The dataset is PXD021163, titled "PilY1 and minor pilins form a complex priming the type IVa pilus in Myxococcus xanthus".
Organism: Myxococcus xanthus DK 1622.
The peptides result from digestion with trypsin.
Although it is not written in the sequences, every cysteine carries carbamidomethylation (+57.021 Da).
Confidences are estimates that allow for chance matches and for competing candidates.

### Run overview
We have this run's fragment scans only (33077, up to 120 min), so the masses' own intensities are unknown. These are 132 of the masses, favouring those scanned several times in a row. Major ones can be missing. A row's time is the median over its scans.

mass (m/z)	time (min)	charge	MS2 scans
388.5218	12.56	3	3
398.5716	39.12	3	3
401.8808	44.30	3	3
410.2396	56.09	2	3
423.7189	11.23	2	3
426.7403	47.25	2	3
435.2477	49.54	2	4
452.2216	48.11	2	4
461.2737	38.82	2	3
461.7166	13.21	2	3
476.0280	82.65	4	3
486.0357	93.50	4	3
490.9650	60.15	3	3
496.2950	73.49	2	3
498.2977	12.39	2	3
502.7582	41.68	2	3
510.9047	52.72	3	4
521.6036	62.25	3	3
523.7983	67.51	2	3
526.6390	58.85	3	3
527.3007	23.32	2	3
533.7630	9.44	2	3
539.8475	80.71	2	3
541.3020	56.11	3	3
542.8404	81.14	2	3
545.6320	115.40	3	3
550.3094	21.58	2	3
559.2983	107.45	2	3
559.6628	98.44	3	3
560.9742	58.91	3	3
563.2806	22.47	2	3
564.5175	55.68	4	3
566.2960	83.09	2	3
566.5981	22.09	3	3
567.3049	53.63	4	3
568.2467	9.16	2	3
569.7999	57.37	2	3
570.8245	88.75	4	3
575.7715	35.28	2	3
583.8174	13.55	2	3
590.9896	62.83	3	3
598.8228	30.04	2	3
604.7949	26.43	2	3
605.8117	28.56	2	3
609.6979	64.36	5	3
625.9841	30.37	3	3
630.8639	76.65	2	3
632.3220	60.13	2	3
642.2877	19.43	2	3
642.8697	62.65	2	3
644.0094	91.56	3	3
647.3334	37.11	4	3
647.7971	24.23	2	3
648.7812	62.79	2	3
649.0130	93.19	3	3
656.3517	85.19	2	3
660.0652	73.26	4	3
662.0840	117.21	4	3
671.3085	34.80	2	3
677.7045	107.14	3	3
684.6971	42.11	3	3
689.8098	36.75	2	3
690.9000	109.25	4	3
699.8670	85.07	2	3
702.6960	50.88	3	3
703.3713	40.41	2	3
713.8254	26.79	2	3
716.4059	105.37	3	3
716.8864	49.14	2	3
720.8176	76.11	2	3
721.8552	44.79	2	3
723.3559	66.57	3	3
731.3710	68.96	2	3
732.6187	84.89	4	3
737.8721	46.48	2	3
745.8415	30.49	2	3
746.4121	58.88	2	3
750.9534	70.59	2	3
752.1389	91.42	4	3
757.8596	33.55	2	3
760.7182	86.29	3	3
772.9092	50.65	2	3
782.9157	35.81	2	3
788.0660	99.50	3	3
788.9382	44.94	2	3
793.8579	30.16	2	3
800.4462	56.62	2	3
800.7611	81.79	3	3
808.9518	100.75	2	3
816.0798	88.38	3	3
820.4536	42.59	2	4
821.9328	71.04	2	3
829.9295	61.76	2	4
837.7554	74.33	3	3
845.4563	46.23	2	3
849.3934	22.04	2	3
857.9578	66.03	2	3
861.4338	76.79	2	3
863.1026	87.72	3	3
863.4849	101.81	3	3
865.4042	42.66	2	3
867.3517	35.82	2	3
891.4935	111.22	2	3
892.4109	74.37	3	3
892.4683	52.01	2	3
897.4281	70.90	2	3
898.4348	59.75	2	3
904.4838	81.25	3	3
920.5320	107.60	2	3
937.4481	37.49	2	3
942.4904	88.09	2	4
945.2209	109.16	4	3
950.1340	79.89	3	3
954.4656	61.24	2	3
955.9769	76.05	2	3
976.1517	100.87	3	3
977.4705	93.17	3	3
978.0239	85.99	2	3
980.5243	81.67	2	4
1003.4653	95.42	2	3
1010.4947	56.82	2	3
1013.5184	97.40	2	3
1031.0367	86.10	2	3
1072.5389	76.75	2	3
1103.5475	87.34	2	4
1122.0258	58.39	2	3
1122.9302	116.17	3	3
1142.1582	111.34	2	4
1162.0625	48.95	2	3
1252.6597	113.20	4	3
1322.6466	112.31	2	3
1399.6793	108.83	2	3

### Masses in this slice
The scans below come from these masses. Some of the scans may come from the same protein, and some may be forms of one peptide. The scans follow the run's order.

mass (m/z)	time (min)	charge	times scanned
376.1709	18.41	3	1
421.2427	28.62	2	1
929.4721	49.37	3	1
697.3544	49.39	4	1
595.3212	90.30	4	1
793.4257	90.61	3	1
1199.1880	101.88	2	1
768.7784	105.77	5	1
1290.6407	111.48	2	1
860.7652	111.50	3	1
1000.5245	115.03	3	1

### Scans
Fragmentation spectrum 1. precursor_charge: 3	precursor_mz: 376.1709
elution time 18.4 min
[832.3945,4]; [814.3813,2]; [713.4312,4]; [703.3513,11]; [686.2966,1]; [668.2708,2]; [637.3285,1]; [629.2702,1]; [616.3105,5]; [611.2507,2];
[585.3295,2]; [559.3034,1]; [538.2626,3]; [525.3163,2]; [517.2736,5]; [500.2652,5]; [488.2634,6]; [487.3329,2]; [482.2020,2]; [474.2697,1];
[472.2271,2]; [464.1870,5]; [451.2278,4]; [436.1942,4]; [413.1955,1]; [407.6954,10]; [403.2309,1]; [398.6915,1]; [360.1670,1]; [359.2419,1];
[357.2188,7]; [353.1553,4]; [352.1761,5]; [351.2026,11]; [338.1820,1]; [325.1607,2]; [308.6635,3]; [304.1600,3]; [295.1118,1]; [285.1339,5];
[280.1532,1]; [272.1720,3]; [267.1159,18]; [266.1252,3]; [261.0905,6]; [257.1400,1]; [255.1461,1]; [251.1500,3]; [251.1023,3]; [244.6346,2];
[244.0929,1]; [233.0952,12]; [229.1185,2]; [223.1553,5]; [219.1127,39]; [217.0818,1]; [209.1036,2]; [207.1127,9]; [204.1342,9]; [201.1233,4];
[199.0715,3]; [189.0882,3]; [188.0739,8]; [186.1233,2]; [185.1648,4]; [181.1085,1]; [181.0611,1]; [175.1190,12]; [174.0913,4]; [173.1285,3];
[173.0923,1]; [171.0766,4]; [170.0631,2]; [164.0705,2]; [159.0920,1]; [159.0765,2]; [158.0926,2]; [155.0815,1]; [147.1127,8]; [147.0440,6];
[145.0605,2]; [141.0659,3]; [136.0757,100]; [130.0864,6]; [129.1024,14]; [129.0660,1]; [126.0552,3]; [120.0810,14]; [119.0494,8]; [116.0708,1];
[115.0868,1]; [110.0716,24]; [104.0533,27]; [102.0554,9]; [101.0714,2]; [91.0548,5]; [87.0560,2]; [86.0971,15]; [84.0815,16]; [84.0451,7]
Candidate sequences:
1) YMESGAHFGK (0.99)
What each peak is: 84.0451 is imm. E-H2O | 84.0815 is imm. K-NH3 | 101.0714 is int. GA-CO | 102.0554 is imm. E | 104.0533 is imm. M | 110.0716 is imm. H | 120.0810 is imm. F | 129.0660 is int. GA | 129.1024 is y_1-H2O | 130.0864 is y_1-NH3 | 136.0757 is imm. Y | 145.0605 is int. SG | 147.1127 is y_1 | 181.1085 is int. AH-CO | 186.1233 is y_2-H2O | 189.0882 is int. ES-CO | 199.0715 is int. ES-H2O | 204.1342 is y_2 | 209.1036 is int. AH | 217.0818 is int. ES | 233.0952 is int. ME-CO | 244.6346 is y_4²⁺ | 257.1400 is int. HF-CO | 261.0905 is int. ME | 266.1252 is int. GAH | 267.1159 is a_2 | 280.1532 is y_5²⁺ | 285.1339 is int. HF | 295.1118 is b_2 | 308.6635 is y_6²⁺ | 351.2026 is y_3 | 352.1761 is y_7²⁺ | 353.1553 is int. SGAH | 407.6954 is y_8-H2O²⁺ | 413.1955 is int. GAHF | 488.2634 is y_4 | 559.3034 is y_5 | 703.3513 is y_7 | 814.3813 is y_8-H2O | 832.3945 is y_8

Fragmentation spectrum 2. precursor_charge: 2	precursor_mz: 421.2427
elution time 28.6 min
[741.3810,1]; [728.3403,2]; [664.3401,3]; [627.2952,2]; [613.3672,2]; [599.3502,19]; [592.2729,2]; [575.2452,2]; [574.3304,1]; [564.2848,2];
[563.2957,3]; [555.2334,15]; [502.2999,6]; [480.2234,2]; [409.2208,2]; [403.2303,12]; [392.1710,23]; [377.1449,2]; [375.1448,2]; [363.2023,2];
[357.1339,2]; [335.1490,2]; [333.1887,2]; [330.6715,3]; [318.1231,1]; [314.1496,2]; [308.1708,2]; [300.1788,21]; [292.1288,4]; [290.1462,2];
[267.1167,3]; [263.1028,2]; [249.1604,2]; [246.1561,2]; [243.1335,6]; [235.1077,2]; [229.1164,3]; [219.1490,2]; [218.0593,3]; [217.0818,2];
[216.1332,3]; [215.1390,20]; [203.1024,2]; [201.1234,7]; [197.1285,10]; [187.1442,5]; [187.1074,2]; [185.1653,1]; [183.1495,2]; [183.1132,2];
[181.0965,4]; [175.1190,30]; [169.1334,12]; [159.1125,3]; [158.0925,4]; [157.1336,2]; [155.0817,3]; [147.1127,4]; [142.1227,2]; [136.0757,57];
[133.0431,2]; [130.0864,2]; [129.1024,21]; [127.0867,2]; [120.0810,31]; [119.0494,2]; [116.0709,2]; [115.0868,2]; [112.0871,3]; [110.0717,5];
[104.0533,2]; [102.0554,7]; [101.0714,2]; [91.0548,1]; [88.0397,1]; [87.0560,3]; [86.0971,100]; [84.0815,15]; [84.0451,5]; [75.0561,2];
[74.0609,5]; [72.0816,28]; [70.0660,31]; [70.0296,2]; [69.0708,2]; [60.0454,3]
Candidate sequences:
1) LEPVIDR (0.90)
What each peak is: 70.0660 is imm. P | 72.0816 is imm. V | 84.0451 is imm. E-H2O | 86.0971 is imm. L/I | 88.0397 is imm. D | 102.0554 is imm. E | 112.0871 is imm. R-NH3 | 158.0925 is y_1-NH3 | 169.1334 is int. PV-CO | 175.1190 is y_1 | 197.1285 is int. PV | 201.1234 is int. ID-CO | 215.1390 is a_2 | 229.1164 is int. ID | 243.1335 is b_2 | 290.1462 is y_2 | 300.1788 is y_5²⁺ | 403.2303 is y_3 | 502.2999 is y_4 | 599.3502 is y_5

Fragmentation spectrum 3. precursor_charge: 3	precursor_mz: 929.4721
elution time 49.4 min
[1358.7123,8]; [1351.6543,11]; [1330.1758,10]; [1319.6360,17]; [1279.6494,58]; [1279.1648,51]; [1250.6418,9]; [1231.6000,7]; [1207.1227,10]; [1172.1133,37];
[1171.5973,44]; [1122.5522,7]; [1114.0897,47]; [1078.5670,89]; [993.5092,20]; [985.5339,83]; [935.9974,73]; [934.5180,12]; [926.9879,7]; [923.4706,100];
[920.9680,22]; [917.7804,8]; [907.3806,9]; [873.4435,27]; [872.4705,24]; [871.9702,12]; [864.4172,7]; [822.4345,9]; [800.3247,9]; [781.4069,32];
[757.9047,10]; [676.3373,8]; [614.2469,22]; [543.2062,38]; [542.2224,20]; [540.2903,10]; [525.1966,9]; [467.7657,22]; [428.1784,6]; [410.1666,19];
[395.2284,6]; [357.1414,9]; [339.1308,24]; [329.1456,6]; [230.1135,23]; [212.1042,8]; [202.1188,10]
Candidate sequences:
1) QTGSADAWVQVERPEPTPGHGQALVR (0.99)
What each peak is: 202.1188 is a_2 | 212.1042 is b_2-H2O | 230.1135 is b_2 | 357.1414 is b_4-NH3 | 428.1784 is b_5-NH3 | 467.7657 is y_9²⁺ | 542.2224 is b_6-H2O | 543.2062 is b_6-NH3 | 614.2469 is b_7-NH3 | 757.9047 is y_14²⁺ | 800.3247 is b_8-NH3 | 822.4345 is y_15²⁺ | 871.9702 is y_16²⁺ | 872.4705 is y_16²⁺ iso1 | 923.4706 is precursor-H2O³⁺ | 926.9879 is y_17-H2O²⁺ | 934.5180 is y_9 | 935.9974 is y_17²⁺ | 985.5339 is y_18²⁺ | 1078.5670 is y_19²⁺ | 1114.0897 is y_20²⁺ | 1171.5973 is y_21²⁺ | 1207.1227 is y_22²⁺ | 1250.6418 is y_23²⁺ | 1279.1648 is y_24²⁺ | 1358.7123 is y_13
Probable second peptide in the scan: IPSPITQEGPIADHVER (2+), giving 395.2284 is b_4 | 540.2903 is y_4 | 993.5092 is y_9 | 1122.5522 is y_10 | 1351.6543 is y_12

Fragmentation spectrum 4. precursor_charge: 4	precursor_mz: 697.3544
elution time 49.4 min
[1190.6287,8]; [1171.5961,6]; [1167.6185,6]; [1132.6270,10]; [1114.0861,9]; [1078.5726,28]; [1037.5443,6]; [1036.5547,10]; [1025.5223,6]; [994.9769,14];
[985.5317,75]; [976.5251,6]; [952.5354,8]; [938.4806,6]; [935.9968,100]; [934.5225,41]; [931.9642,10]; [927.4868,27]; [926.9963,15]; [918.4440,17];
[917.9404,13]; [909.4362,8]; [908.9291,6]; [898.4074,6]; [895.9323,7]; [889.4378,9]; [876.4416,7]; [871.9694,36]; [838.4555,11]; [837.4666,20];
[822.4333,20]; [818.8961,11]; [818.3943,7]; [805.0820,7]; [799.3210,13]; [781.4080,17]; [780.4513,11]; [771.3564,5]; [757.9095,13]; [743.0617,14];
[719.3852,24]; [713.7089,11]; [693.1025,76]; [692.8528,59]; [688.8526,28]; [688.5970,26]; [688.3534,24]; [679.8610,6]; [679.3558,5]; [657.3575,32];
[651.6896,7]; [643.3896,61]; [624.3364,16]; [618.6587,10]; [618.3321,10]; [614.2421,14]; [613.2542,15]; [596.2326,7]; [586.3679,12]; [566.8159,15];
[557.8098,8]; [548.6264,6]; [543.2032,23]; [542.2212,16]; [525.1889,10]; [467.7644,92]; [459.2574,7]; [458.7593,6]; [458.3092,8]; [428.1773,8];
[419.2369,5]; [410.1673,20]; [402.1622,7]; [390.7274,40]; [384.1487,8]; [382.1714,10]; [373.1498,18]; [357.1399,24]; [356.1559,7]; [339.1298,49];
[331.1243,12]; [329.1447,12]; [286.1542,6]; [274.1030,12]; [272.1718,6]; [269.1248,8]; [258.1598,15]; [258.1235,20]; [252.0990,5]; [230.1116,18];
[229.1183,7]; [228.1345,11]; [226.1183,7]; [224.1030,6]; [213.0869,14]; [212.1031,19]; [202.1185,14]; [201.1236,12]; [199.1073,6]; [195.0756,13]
The same neutral mass as scan 3, in a different charge state and at about the same time. Shared peaks include that scan's y_14²⁺, y_15²⁺, y_16²⁺, y_17²⁺, y_18²⁺, y_19²⁺, y_20²⁺ and y_21²⁺.
Candidate sequences:
1) QTGSADAWVQVERPEPTPGHGQALVR (0.99)
What each peak is: 199.1073 is int. PT | 201.1236 is int. VE-CO | 202.1185 is a_2 | 212.1031 is b_2-H2O | 213.0869 is b_2-NH3 | 228.1345 is int. VQ | 229.1183 is int. VE | 230.1116 is b_2 | 258.1235 is int. AW | 258.1598 is int. WV-CO | 269.1248 is b_3-H2O | 274.1030 is int. SAD | 286.1542 is int. WV | 331.1243 is int. GSAD | 356.1559 is b_4-H2O | 357.1399 is b_4-NH3 | 373.1498 is int. DAW | 390.7274 is y_7²⁺ | 419.2369 is y_8²⁺ | 428.1773 is b_5-NH3 | 458.3092 is y_4 | 459.2574 is y_9-NH3²⁺ | 467.7644 is y_9²⁺ | 542.2212 is b_6-H2O | 543.2032 is b_6-NH3 | 548.6264 is y_15³⁺ | 557.8098 is y_11-H2O²⁺ | 566.8159 is y_11²⁺ | 586.3679 is y_5 | 613.2542 is b_7-H2O | 614.2421 is b_7-NH3 | 624.3364 is y_17³⁺ | 643.3896 is y_6 | 657.3575 is y_18³⁺ | 679.8610 is y_13²⁺ | 692.8528 is precursor-H2O⁴⁺ | 693.1025 is precursor-NH3⁴⁺ | 719.3852 is y_19³⁺ | 743.0617 is y_20³⁺ | 757.9095 is y_14²⁺ | 780.4513 is y_7 | 781.4080 is y_21³⁺ | 805.0820 is y_22³⁺ | 818.8961 is b_15-H2O²⁺ | 822.4333 is y_15²⁺ | 837.4666 is y_8 | 871.9694 is y_16²⁺ | 898.4074 is b_9-H2O | 917.9404 is b_17-H2O²⁺ | 918.4440 is b_17-H2O²⁺ iso1 | 926.9963 is y_17-H2O²⁺ | 927.4868 is y_17-NH3²⁺ | 934.5225 is y_9 | 935.9968 is y_17²⁺ | 976.5251 is y_18-H2O²⁺ | 985.5317 is y_18²⁺ | 994.9769 is b_19-H2O²⁺ | 1078.5726 is y_19²⁺ | 1114.0861 is y_20²⁺ | 1132.6270 is y_11 | 1171.5961 is y_21²⁺

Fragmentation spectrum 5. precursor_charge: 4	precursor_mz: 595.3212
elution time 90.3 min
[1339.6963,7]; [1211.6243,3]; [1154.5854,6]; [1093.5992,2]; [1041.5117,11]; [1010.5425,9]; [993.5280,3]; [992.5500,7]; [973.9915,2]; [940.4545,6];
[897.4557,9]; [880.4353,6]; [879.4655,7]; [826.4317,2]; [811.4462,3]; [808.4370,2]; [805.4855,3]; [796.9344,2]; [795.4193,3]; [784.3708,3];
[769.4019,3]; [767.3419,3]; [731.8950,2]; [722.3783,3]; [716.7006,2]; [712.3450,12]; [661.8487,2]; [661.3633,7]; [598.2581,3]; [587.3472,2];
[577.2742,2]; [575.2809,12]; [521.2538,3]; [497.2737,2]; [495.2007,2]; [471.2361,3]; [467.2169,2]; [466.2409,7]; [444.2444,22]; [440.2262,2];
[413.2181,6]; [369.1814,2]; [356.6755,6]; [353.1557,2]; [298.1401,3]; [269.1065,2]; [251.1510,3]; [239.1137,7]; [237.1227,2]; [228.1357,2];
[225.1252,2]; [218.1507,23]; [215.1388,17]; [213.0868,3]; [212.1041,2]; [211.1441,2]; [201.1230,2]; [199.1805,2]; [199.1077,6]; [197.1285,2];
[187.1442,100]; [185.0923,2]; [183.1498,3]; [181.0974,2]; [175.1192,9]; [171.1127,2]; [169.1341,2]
Candidate sequences:
1) TLQTWRPDLILTDIHMPEAK (0.99)
What each peak is: 185.0923 is int. PD-CO | 187.1442 is a_2 | 197.1285 is b_2-H2O | 201.1230 is y_2-NH3 | 213.0868 is int. PD | 215.1388 is b_2 | 218.1507 is y_2 | 251.1510 is int. IH | 269.1065 is int. HM | 298.1401 is int. PEA | 356.6755 is y_6²⁺ | 413.2181 is y_7²⁺ | 444.2444 is b_4 | 495.2007 is int. HMPE | 521.2538 is y_9²⁺ | 575.2809 is y_5 | 712.3450 is y_6 | 769.4019 is b_6-NH3 | 940.4545 is y_8 | 1041.5117 is y_9 | 1154.5854 is y_10

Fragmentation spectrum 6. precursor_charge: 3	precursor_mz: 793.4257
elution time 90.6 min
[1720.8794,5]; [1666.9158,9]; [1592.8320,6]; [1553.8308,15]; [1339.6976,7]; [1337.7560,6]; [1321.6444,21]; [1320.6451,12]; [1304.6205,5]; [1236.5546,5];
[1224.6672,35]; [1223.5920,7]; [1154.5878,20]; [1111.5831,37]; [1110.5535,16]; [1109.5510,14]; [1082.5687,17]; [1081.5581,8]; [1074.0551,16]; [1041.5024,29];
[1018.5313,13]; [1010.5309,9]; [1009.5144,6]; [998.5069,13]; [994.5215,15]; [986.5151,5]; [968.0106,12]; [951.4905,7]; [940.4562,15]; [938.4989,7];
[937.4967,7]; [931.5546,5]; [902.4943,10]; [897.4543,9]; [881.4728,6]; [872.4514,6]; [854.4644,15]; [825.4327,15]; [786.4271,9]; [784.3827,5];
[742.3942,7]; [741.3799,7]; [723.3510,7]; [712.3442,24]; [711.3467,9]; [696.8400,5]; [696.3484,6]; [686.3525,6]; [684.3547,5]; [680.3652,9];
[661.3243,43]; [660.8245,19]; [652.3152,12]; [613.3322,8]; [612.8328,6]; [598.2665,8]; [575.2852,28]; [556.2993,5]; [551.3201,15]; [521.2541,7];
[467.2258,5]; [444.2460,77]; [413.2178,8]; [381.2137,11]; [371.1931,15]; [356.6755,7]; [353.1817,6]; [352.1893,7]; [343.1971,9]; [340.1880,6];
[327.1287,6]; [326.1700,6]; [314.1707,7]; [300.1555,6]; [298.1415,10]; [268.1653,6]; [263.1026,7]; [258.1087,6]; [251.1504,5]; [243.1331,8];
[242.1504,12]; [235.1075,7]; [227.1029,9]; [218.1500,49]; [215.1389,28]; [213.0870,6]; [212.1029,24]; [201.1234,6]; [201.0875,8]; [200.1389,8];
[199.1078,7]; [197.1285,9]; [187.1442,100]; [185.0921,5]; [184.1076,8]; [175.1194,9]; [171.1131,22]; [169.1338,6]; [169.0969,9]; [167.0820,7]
Same neutral mass as scan 5, in a different charge state and at about the same time. Recurring here: that scan's y_5, y_6, y_6²⁺, y_7²⁺, y_8, y_9, y_9²⁺ and y_10.
Candidate sequences:
1) TLQTWRPDLILTDIHMPEAK (0.99)
What each peak is: 185.0921 is int. PD-CO | 187.1442 is a_2 | 197.1285 is b_2-H2O | 199.1078 is int. PE-CO | 200.1389 is y_2-H2O | 201.0875 is int. EA | 201.1234 is y_2-NH3 | 213.0870 is int. PD | 215.1389 is b_2 | 218.1500 is y_2 | 227.1029 is int. PE | 242.1504 is int. LQ | 251.1504 is int. IH | 298.1415 is int. PEA | 326.1700 is b_3-NH3 | 343.1971 is b_3 | 356.6755 is y_6²⁺ | 413.2178 is y_7²⁺ | 444.2460 is b_4 | 467.2258 is int. TDIH | 521.2541 is y_9²⁺ | 556.2993 is b_9²⁺ | 575.2852 is y_5 | 712.3442 is y_6 | 786.4271 is b_6 | 825.4327 is y_7 | 902.4943 is b_15²⁺ | 940.4562 is y_8 | 968.0106 is b_16²⁺ | 998.5069 is b_8 | 1018.5313 is y_17²⁺ | 1041.5024 is y_9 | 1074.0551 is y_18-NH3²⁺ | 1082.5687 is y_18²⁺ | 1111.5831 is b_9 | 1154.5878 is y_10 | 1224.6672 is b_10 | 1337.7560 is b_11 | 1553.8308 is b_13 | 1592.8320 is y_14 | 1666.9158 is b_14

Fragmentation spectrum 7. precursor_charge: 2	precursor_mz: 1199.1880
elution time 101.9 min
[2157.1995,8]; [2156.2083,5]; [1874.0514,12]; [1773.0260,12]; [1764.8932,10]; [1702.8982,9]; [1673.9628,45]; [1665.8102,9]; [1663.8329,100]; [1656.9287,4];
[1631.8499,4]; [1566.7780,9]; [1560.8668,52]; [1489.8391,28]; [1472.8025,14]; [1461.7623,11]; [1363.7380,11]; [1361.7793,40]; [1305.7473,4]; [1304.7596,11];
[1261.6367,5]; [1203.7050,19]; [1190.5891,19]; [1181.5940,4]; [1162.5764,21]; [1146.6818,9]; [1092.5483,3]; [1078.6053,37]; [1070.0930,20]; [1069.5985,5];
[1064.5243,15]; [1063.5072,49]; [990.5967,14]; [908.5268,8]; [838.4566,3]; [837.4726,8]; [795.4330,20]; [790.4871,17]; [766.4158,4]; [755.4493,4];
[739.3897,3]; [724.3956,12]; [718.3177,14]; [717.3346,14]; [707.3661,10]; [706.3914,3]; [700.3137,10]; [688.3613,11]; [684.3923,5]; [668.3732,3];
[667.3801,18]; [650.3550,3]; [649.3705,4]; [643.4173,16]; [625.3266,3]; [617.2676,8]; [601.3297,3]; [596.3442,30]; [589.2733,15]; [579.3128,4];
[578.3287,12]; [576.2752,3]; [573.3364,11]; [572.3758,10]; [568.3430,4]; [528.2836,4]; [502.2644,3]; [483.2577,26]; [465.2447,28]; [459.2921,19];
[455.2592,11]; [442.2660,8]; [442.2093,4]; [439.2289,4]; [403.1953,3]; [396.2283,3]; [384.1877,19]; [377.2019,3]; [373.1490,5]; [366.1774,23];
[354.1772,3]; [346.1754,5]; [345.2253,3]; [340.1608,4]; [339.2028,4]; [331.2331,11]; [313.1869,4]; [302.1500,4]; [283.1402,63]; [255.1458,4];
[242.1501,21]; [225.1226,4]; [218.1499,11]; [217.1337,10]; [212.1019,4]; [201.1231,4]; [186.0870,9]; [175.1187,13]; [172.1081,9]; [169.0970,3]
Candidate sequences:
1) LQPGQTVLAQGTGGVSIFALQLAK (0.90)
What each peak is: 201.1231 is y_2-NH3 | 218.1499 is y_2 | 225.1226 is b_2-NH3 | 242.1501 is b_2 | 283.1402 is int. QPG | 313.1869 is int. LAQ | 331.2331 is y_3 | 339.2028 is b_3 | 384.1877 is int. PGQT | 396.2283 is b_4 | 442.2660 is y_4-NH3 | 459.2921 is y_4 | 483.2577 is int. PGQTV | 572.3758 is y_5 | 596.3442 is int. PGQTVL | 625.3266 is b_6 | 643.4173 is y_6 | 706.3914 is b_7-H2O | 707.3661 is b_7-NH3 | 724.3956 is b_7 | 790.4871 is y_7 | 837.4726 is b_8 | 908.5268 is b_9 | 990.5967 is y_9 | 1069.5985 is y_22-H2O²⁺ | 1070.0930 is y_22-NH3²⁺ | 1078.6053 is y_22²⁺ | 1146.6818 is y_11 | 1203.7050 is y_12 | 1304.7596 is y_13 | 1361.7793 is y_14 | 1472.8025 is y_15-NH3 | 1489.8391 is y_15 | 1560.8668 is y_16 | 1656.9287 is y_17-NH3 | 1673.9628 is y_17 | 1773.0260 is y_18 | 1874.0514 is y_19 | 2156.2083 is y_22 | 2157.1995 is y_22 iso1

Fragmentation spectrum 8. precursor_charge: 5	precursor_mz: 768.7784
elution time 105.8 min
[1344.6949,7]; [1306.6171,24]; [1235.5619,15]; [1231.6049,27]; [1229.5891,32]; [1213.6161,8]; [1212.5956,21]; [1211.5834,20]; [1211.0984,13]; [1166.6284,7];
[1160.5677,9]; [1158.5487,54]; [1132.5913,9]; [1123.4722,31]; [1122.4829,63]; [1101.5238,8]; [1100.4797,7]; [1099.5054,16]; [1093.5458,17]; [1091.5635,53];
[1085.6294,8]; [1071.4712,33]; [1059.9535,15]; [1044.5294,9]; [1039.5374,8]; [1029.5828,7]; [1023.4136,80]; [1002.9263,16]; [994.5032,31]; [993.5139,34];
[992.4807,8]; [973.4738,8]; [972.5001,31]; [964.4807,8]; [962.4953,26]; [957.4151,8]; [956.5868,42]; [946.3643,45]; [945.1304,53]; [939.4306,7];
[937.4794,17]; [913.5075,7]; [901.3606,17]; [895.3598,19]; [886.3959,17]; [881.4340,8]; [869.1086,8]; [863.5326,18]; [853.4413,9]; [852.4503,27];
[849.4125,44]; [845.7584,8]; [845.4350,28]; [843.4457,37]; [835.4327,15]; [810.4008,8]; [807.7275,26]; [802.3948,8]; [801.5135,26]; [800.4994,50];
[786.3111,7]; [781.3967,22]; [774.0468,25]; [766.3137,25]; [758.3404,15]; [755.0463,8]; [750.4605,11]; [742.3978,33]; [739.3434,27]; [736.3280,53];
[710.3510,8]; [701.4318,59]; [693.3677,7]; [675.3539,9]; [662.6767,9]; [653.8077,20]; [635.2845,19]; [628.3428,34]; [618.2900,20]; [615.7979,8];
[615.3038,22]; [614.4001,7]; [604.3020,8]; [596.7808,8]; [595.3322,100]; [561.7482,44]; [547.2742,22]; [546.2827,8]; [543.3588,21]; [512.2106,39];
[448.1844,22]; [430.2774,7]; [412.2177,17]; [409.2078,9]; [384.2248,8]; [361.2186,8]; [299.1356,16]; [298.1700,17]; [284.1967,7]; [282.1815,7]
Candidate sequences:
1) THPDWEEQVLALTGGQGVDHVLEVAGEETFPHSVR (0.99)
What each peak is: 284.1967 is int. VLA | 298.1700 is y_5²⁺ | 361.2186 is y_3 | 448.1844 is b_7²⁺ | 512.2106 is b_8²⁺ | 561.7482 is b_9²⁺ | 595.3322 is y_5 | 615.3038 is y_11²⁺ | 618.2900 is b_10²⁺ | 653.8077 is b_11²⁺ | 710.3510 is b_12²⁺ | 742.3978 is y_6 | 755.0463 is y_21³⁺ | 766.3137 is b_6 | 774.0468 is y_22³⁺ | 807.7275 is y_23³⁺ | 835.4327 is y_15²⁺ | 843.4457 is y_7 | 845.4350 is y_24³⁺ | 869.1086 is y_25³⁺ | 895.3598 is b_7 | 972.5001 is y_8 | 1023.4136 is b_8 | 1039.5374 is y_19²⁺ | 1101.5238 is y_9 | 1122.4829 is b_9 | 1158.5487 is y_10 | 1160.5677 is y_22²⁺ | 1211.0984 is y_23²⁺ | 1211.5834 is y_11-H2O | 1212.5956 is y_11-H2O iso1 | 1229.5891 is y_11 | 1235.5619 is b_10 | 1306.6171 is b_11

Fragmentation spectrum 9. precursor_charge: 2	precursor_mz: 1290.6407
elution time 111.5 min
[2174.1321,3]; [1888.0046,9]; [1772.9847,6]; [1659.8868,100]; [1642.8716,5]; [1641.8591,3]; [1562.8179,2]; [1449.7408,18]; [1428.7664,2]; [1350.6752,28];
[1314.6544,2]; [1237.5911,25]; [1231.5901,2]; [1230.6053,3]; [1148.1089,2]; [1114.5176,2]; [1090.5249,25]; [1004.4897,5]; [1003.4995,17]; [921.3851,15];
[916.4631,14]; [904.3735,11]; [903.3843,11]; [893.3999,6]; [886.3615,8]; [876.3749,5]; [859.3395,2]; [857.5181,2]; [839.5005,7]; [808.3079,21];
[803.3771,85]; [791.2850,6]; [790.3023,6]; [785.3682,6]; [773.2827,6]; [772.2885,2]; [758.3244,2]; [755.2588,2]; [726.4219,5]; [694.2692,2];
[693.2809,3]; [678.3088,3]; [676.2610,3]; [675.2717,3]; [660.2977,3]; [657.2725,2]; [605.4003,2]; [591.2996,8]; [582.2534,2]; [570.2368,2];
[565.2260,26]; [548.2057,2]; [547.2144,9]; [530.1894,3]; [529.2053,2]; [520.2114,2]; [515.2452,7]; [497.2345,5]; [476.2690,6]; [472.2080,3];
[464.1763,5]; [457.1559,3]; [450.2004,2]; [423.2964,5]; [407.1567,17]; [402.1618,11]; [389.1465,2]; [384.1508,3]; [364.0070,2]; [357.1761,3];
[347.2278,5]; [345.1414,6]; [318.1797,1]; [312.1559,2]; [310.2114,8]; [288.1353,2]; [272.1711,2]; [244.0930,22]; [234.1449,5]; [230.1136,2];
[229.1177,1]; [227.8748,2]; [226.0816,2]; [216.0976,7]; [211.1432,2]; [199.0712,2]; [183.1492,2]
Candidate sequences:
1) NEYGTQDIPIVLFSSLPDDELSK (0.99)
What each peak is: 183.1492 is int. IP-CO | 211.1432 is int. IP | 216.0976 is a_2 | 226.0816 is b_2-H2O | 229.1177 is int. DI | 230.1136 is int. TQ | 234.1449 is y_2 | 244.0930 is b_2 | 310.2114 is int. PIV | 345.1414 is int. TQD | 347.2278 is y_3 | 357.1761 is int. QDI | 389.1465 is b_3-H2O | 402.1618 is int. GTQD | 407.1567 is b_3 | 423.2964 is int. IPIV | 450.2004 is int. YGTQ | 457.1559 is int. PDDE | 464.1763 is b_4 | 476.2690 is y_4 | 547.2144 is b_5-H2O | 548.2057 is b_5-NH3 | 565.2260 is b_5 | 570.2368 is int. PDDEL | 591.2996 is y_5 | 657.2725 is int. PDDELS | 675.2717 is b_6-H2O | 676.2610 is b_6-NH3 | 693.2809 is b_6 | 785.3682 is y_7-H2O | 790.3023 is b_7-H2O | 791.2850 is b_7-NH3 | 803.3771 is y_7 | 808.3079 is b_7 | 893.3999 is a_8 | 903.3843 is b_8-H2O | 904.3735 is b_8-NH3 | 916.4631 is y_8 | 921.3851 is b_8 | 1003.4995 is y_9 | 1090.5249 is y_10 | 1114.5176 is b_10-NH3 | 1230.6053 is b_11 | 1237.5911 is y_11 | 1350.6752 is y_12 | 1449.7408 is y_13 | 1562.8179 is y_14 | 1641.8591 is y_15-H2O | 1642.8716 is y_15-NH3 | 1659.8868 is y_15 | 1772.9847 is y_16 | 1888.0046 is y_17 | 2174.1321 is y_20

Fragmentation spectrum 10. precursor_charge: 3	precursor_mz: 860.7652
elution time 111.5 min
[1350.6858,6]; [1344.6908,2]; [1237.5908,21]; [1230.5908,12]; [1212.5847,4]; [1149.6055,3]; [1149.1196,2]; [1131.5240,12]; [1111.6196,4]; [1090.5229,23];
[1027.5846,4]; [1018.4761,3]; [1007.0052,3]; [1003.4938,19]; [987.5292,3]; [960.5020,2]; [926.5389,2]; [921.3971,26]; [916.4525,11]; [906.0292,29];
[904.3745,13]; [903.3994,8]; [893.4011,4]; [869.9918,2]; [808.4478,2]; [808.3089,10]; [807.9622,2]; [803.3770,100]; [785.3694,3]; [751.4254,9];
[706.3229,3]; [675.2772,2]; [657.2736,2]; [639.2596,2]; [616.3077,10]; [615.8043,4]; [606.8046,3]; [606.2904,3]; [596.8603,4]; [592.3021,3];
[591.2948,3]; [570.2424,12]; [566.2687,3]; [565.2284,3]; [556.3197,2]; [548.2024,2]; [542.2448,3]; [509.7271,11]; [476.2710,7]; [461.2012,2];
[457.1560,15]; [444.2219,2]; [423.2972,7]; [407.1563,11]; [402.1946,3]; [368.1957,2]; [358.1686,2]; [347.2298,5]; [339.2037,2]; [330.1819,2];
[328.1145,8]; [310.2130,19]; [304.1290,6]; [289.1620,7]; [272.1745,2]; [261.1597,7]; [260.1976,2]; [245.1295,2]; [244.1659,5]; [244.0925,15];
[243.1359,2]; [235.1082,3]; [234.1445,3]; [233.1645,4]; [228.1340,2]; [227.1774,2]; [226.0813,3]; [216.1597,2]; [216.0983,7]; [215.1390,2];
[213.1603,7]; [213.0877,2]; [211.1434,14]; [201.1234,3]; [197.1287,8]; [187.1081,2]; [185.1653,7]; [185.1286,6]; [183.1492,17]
The same neutral mass as scan 9, in a different charge state and at about the same time. Recurring here: that scan's y_4, y_5, y_7, y_8, y_9, y_10, y_11 and y_12.
Candidate sequences:
1) NEYGTQDIPIVLFSSLPDDELSK (0.99)
What each peak is: 183.1492 is int. IP-CO | 185.1653 is int. IV-CO | 201.1234 is int. SL | 211.1434 is int. IP | 213.0877 is int. PD | 213.1603 is int. IV | 215.1390 is int. EL-CO | 216.0983 is a_2 | 226.0813 is b_2-H2O | 233.1645 is int. LF-CO | 234.1445 is y_2 | 235.1082 is int. FS | 243.1359 is int. EL | 244.0925 is b_2 | 261.1597 is int. LF | 310.2130 is int. PIV | 328.1145 is int. PDD | 347.2298 is y_3 | 402.1946 is y_7²⁺ | 407.1563 is b_3 | 423.2972 is int. IPIV | 457.1560 is int. PDDE | 476.2710 is y_4 | 548.2024 is b_5-NH3 | 565.2284 is b_5 | 570.2424 is int. PDDEL | 591.2948 is y_5 | 657.2736 is int. PDDELS | 675.2772 is b_6-H2O | 706.3229 is y_6 | 785.3694 is y_7-H2O | 803.3770 is y_7 | 808.3089 is b_7 | 893.4011 is a_8 | 904.3745 is b_8-NH3 | 916.4525 is y_8 | 921.3971 is b_8 | 1003.4938 is y_9 | 1090.5229 is y_10 | 1131.5240 is b_10 | 1212.5847 is b_11-H2O | 1230.5908 is b_11 | 1237.5908 is y_11 | 1350.6858 is y_12

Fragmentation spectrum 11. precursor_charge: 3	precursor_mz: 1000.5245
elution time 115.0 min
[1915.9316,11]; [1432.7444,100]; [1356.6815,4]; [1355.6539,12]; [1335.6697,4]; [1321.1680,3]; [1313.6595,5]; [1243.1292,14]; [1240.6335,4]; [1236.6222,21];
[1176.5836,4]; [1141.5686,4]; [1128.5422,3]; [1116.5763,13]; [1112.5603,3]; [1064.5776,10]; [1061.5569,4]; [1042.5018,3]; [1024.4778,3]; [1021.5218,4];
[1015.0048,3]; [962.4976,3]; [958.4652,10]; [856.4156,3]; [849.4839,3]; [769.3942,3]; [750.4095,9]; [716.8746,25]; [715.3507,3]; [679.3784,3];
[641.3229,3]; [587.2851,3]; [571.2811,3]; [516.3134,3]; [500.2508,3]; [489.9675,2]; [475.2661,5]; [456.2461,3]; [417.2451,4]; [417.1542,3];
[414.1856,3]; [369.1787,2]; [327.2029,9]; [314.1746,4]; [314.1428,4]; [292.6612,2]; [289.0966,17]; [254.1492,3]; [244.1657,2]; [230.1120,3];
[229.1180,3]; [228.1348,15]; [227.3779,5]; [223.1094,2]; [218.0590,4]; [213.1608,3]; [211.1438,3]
Candidate sequences:
1) NLVEGQQSWVVDLVPVGDSQVAYVLER (0.99)
What each peak is: 213.1608 is int. LV | 228.1348 is b_2 | 229.1180 is int. VE | 254.1492 is int. PVG | 327.2029 is b_3 | 369.1787 is int. PVGD | 417.2451 is y_3 | 456.2461 is b_4 | 500.2508 is int. WVVD | 516.3134 is y_4 | 641.3229 is b_6 | 679.3784 is y_5 | 716.8746 is y_13²⁺ | 750.4095 is y_6 | 769.3942 is b_7 | 849.4839 is y_7 | 856.4156 is b_8 | 1024.4778 is b_9-H2O | 1042.5018 is b_9 | 1064.5776 is y_9 | 1141.5686 is b_10 | 1236.6222 is y_11 | 1240.6335 is b_11 | 1355.6539 is b_12 | 1432.7444 is y_13

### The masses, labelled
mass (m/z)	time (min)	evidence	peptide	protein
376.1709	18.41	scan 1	YMESGAHFGK	Oxidoreductase, zinc-binding dehydrogenase family (Q1DA20)
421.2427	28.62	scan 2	LEPVIDR	Oxidoreductase, zinc-binding dehydrogenase family (Q1DA20)
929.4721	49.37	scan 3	QTGSADAWVQVERPEPTPGHGQALVR	Oxidoreductase, zinc-binding dehydrogenase family (Q1DA20)
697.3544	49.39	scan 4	QTGSADAWVQVERPEPTPGHGQALVR	Oxidoreductase, zinc-binding dehydrogenase family (Q1DA20)
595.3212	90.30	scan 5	TLQTWRPDLILTDIHMPEAK	Response regulator (Q1D0J7)
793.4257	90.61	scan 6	TLQTWRPDLILTDIHMPEAK	Response regulator (Q1D0J7)
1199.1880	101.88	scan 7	LQPGQTVLAQGTGGVSIFALQLAK	Oxidoreductase, zinc-binding dehydrogenase family (Q1DA20)
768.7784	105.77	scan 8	THPDWEEQVLALTGGQGVDHVLEVAGEETFPHSVR	Oxidoreductase, zinc-binding dehydrogenase family (Q1DA20)
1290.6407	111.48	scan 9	NEYGTQDIPIVLFSSLPDDELSK	Response regulator (Q1D0J7)
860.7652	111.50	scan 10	NEYGTQDIPIVLFSSLPDDELSK	Response regulator (Q1D0J7)
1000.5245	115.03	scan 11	NLVEGQQSWVVDLVPVGDSQVAYVLER	Lipoprotein (Q1DAX3)

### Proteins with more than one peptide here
- Scans 1, 2, 3, 4, 7 and 8: 5 peptides of Oxidoreductase, zinc-binding dehydrogenase family (MXAN_2282, Q1DA20). These scans cover residues 8-33, 158-181, 213-247, 303-309 and 322-331 of its 336 residues.
- Scans 5, 6, 9 and 10: 2 peptides of Response regulator (MXAN_5688, Q1D0J7). These scans cover residues 43-62 and 72-94 of its 127 residues.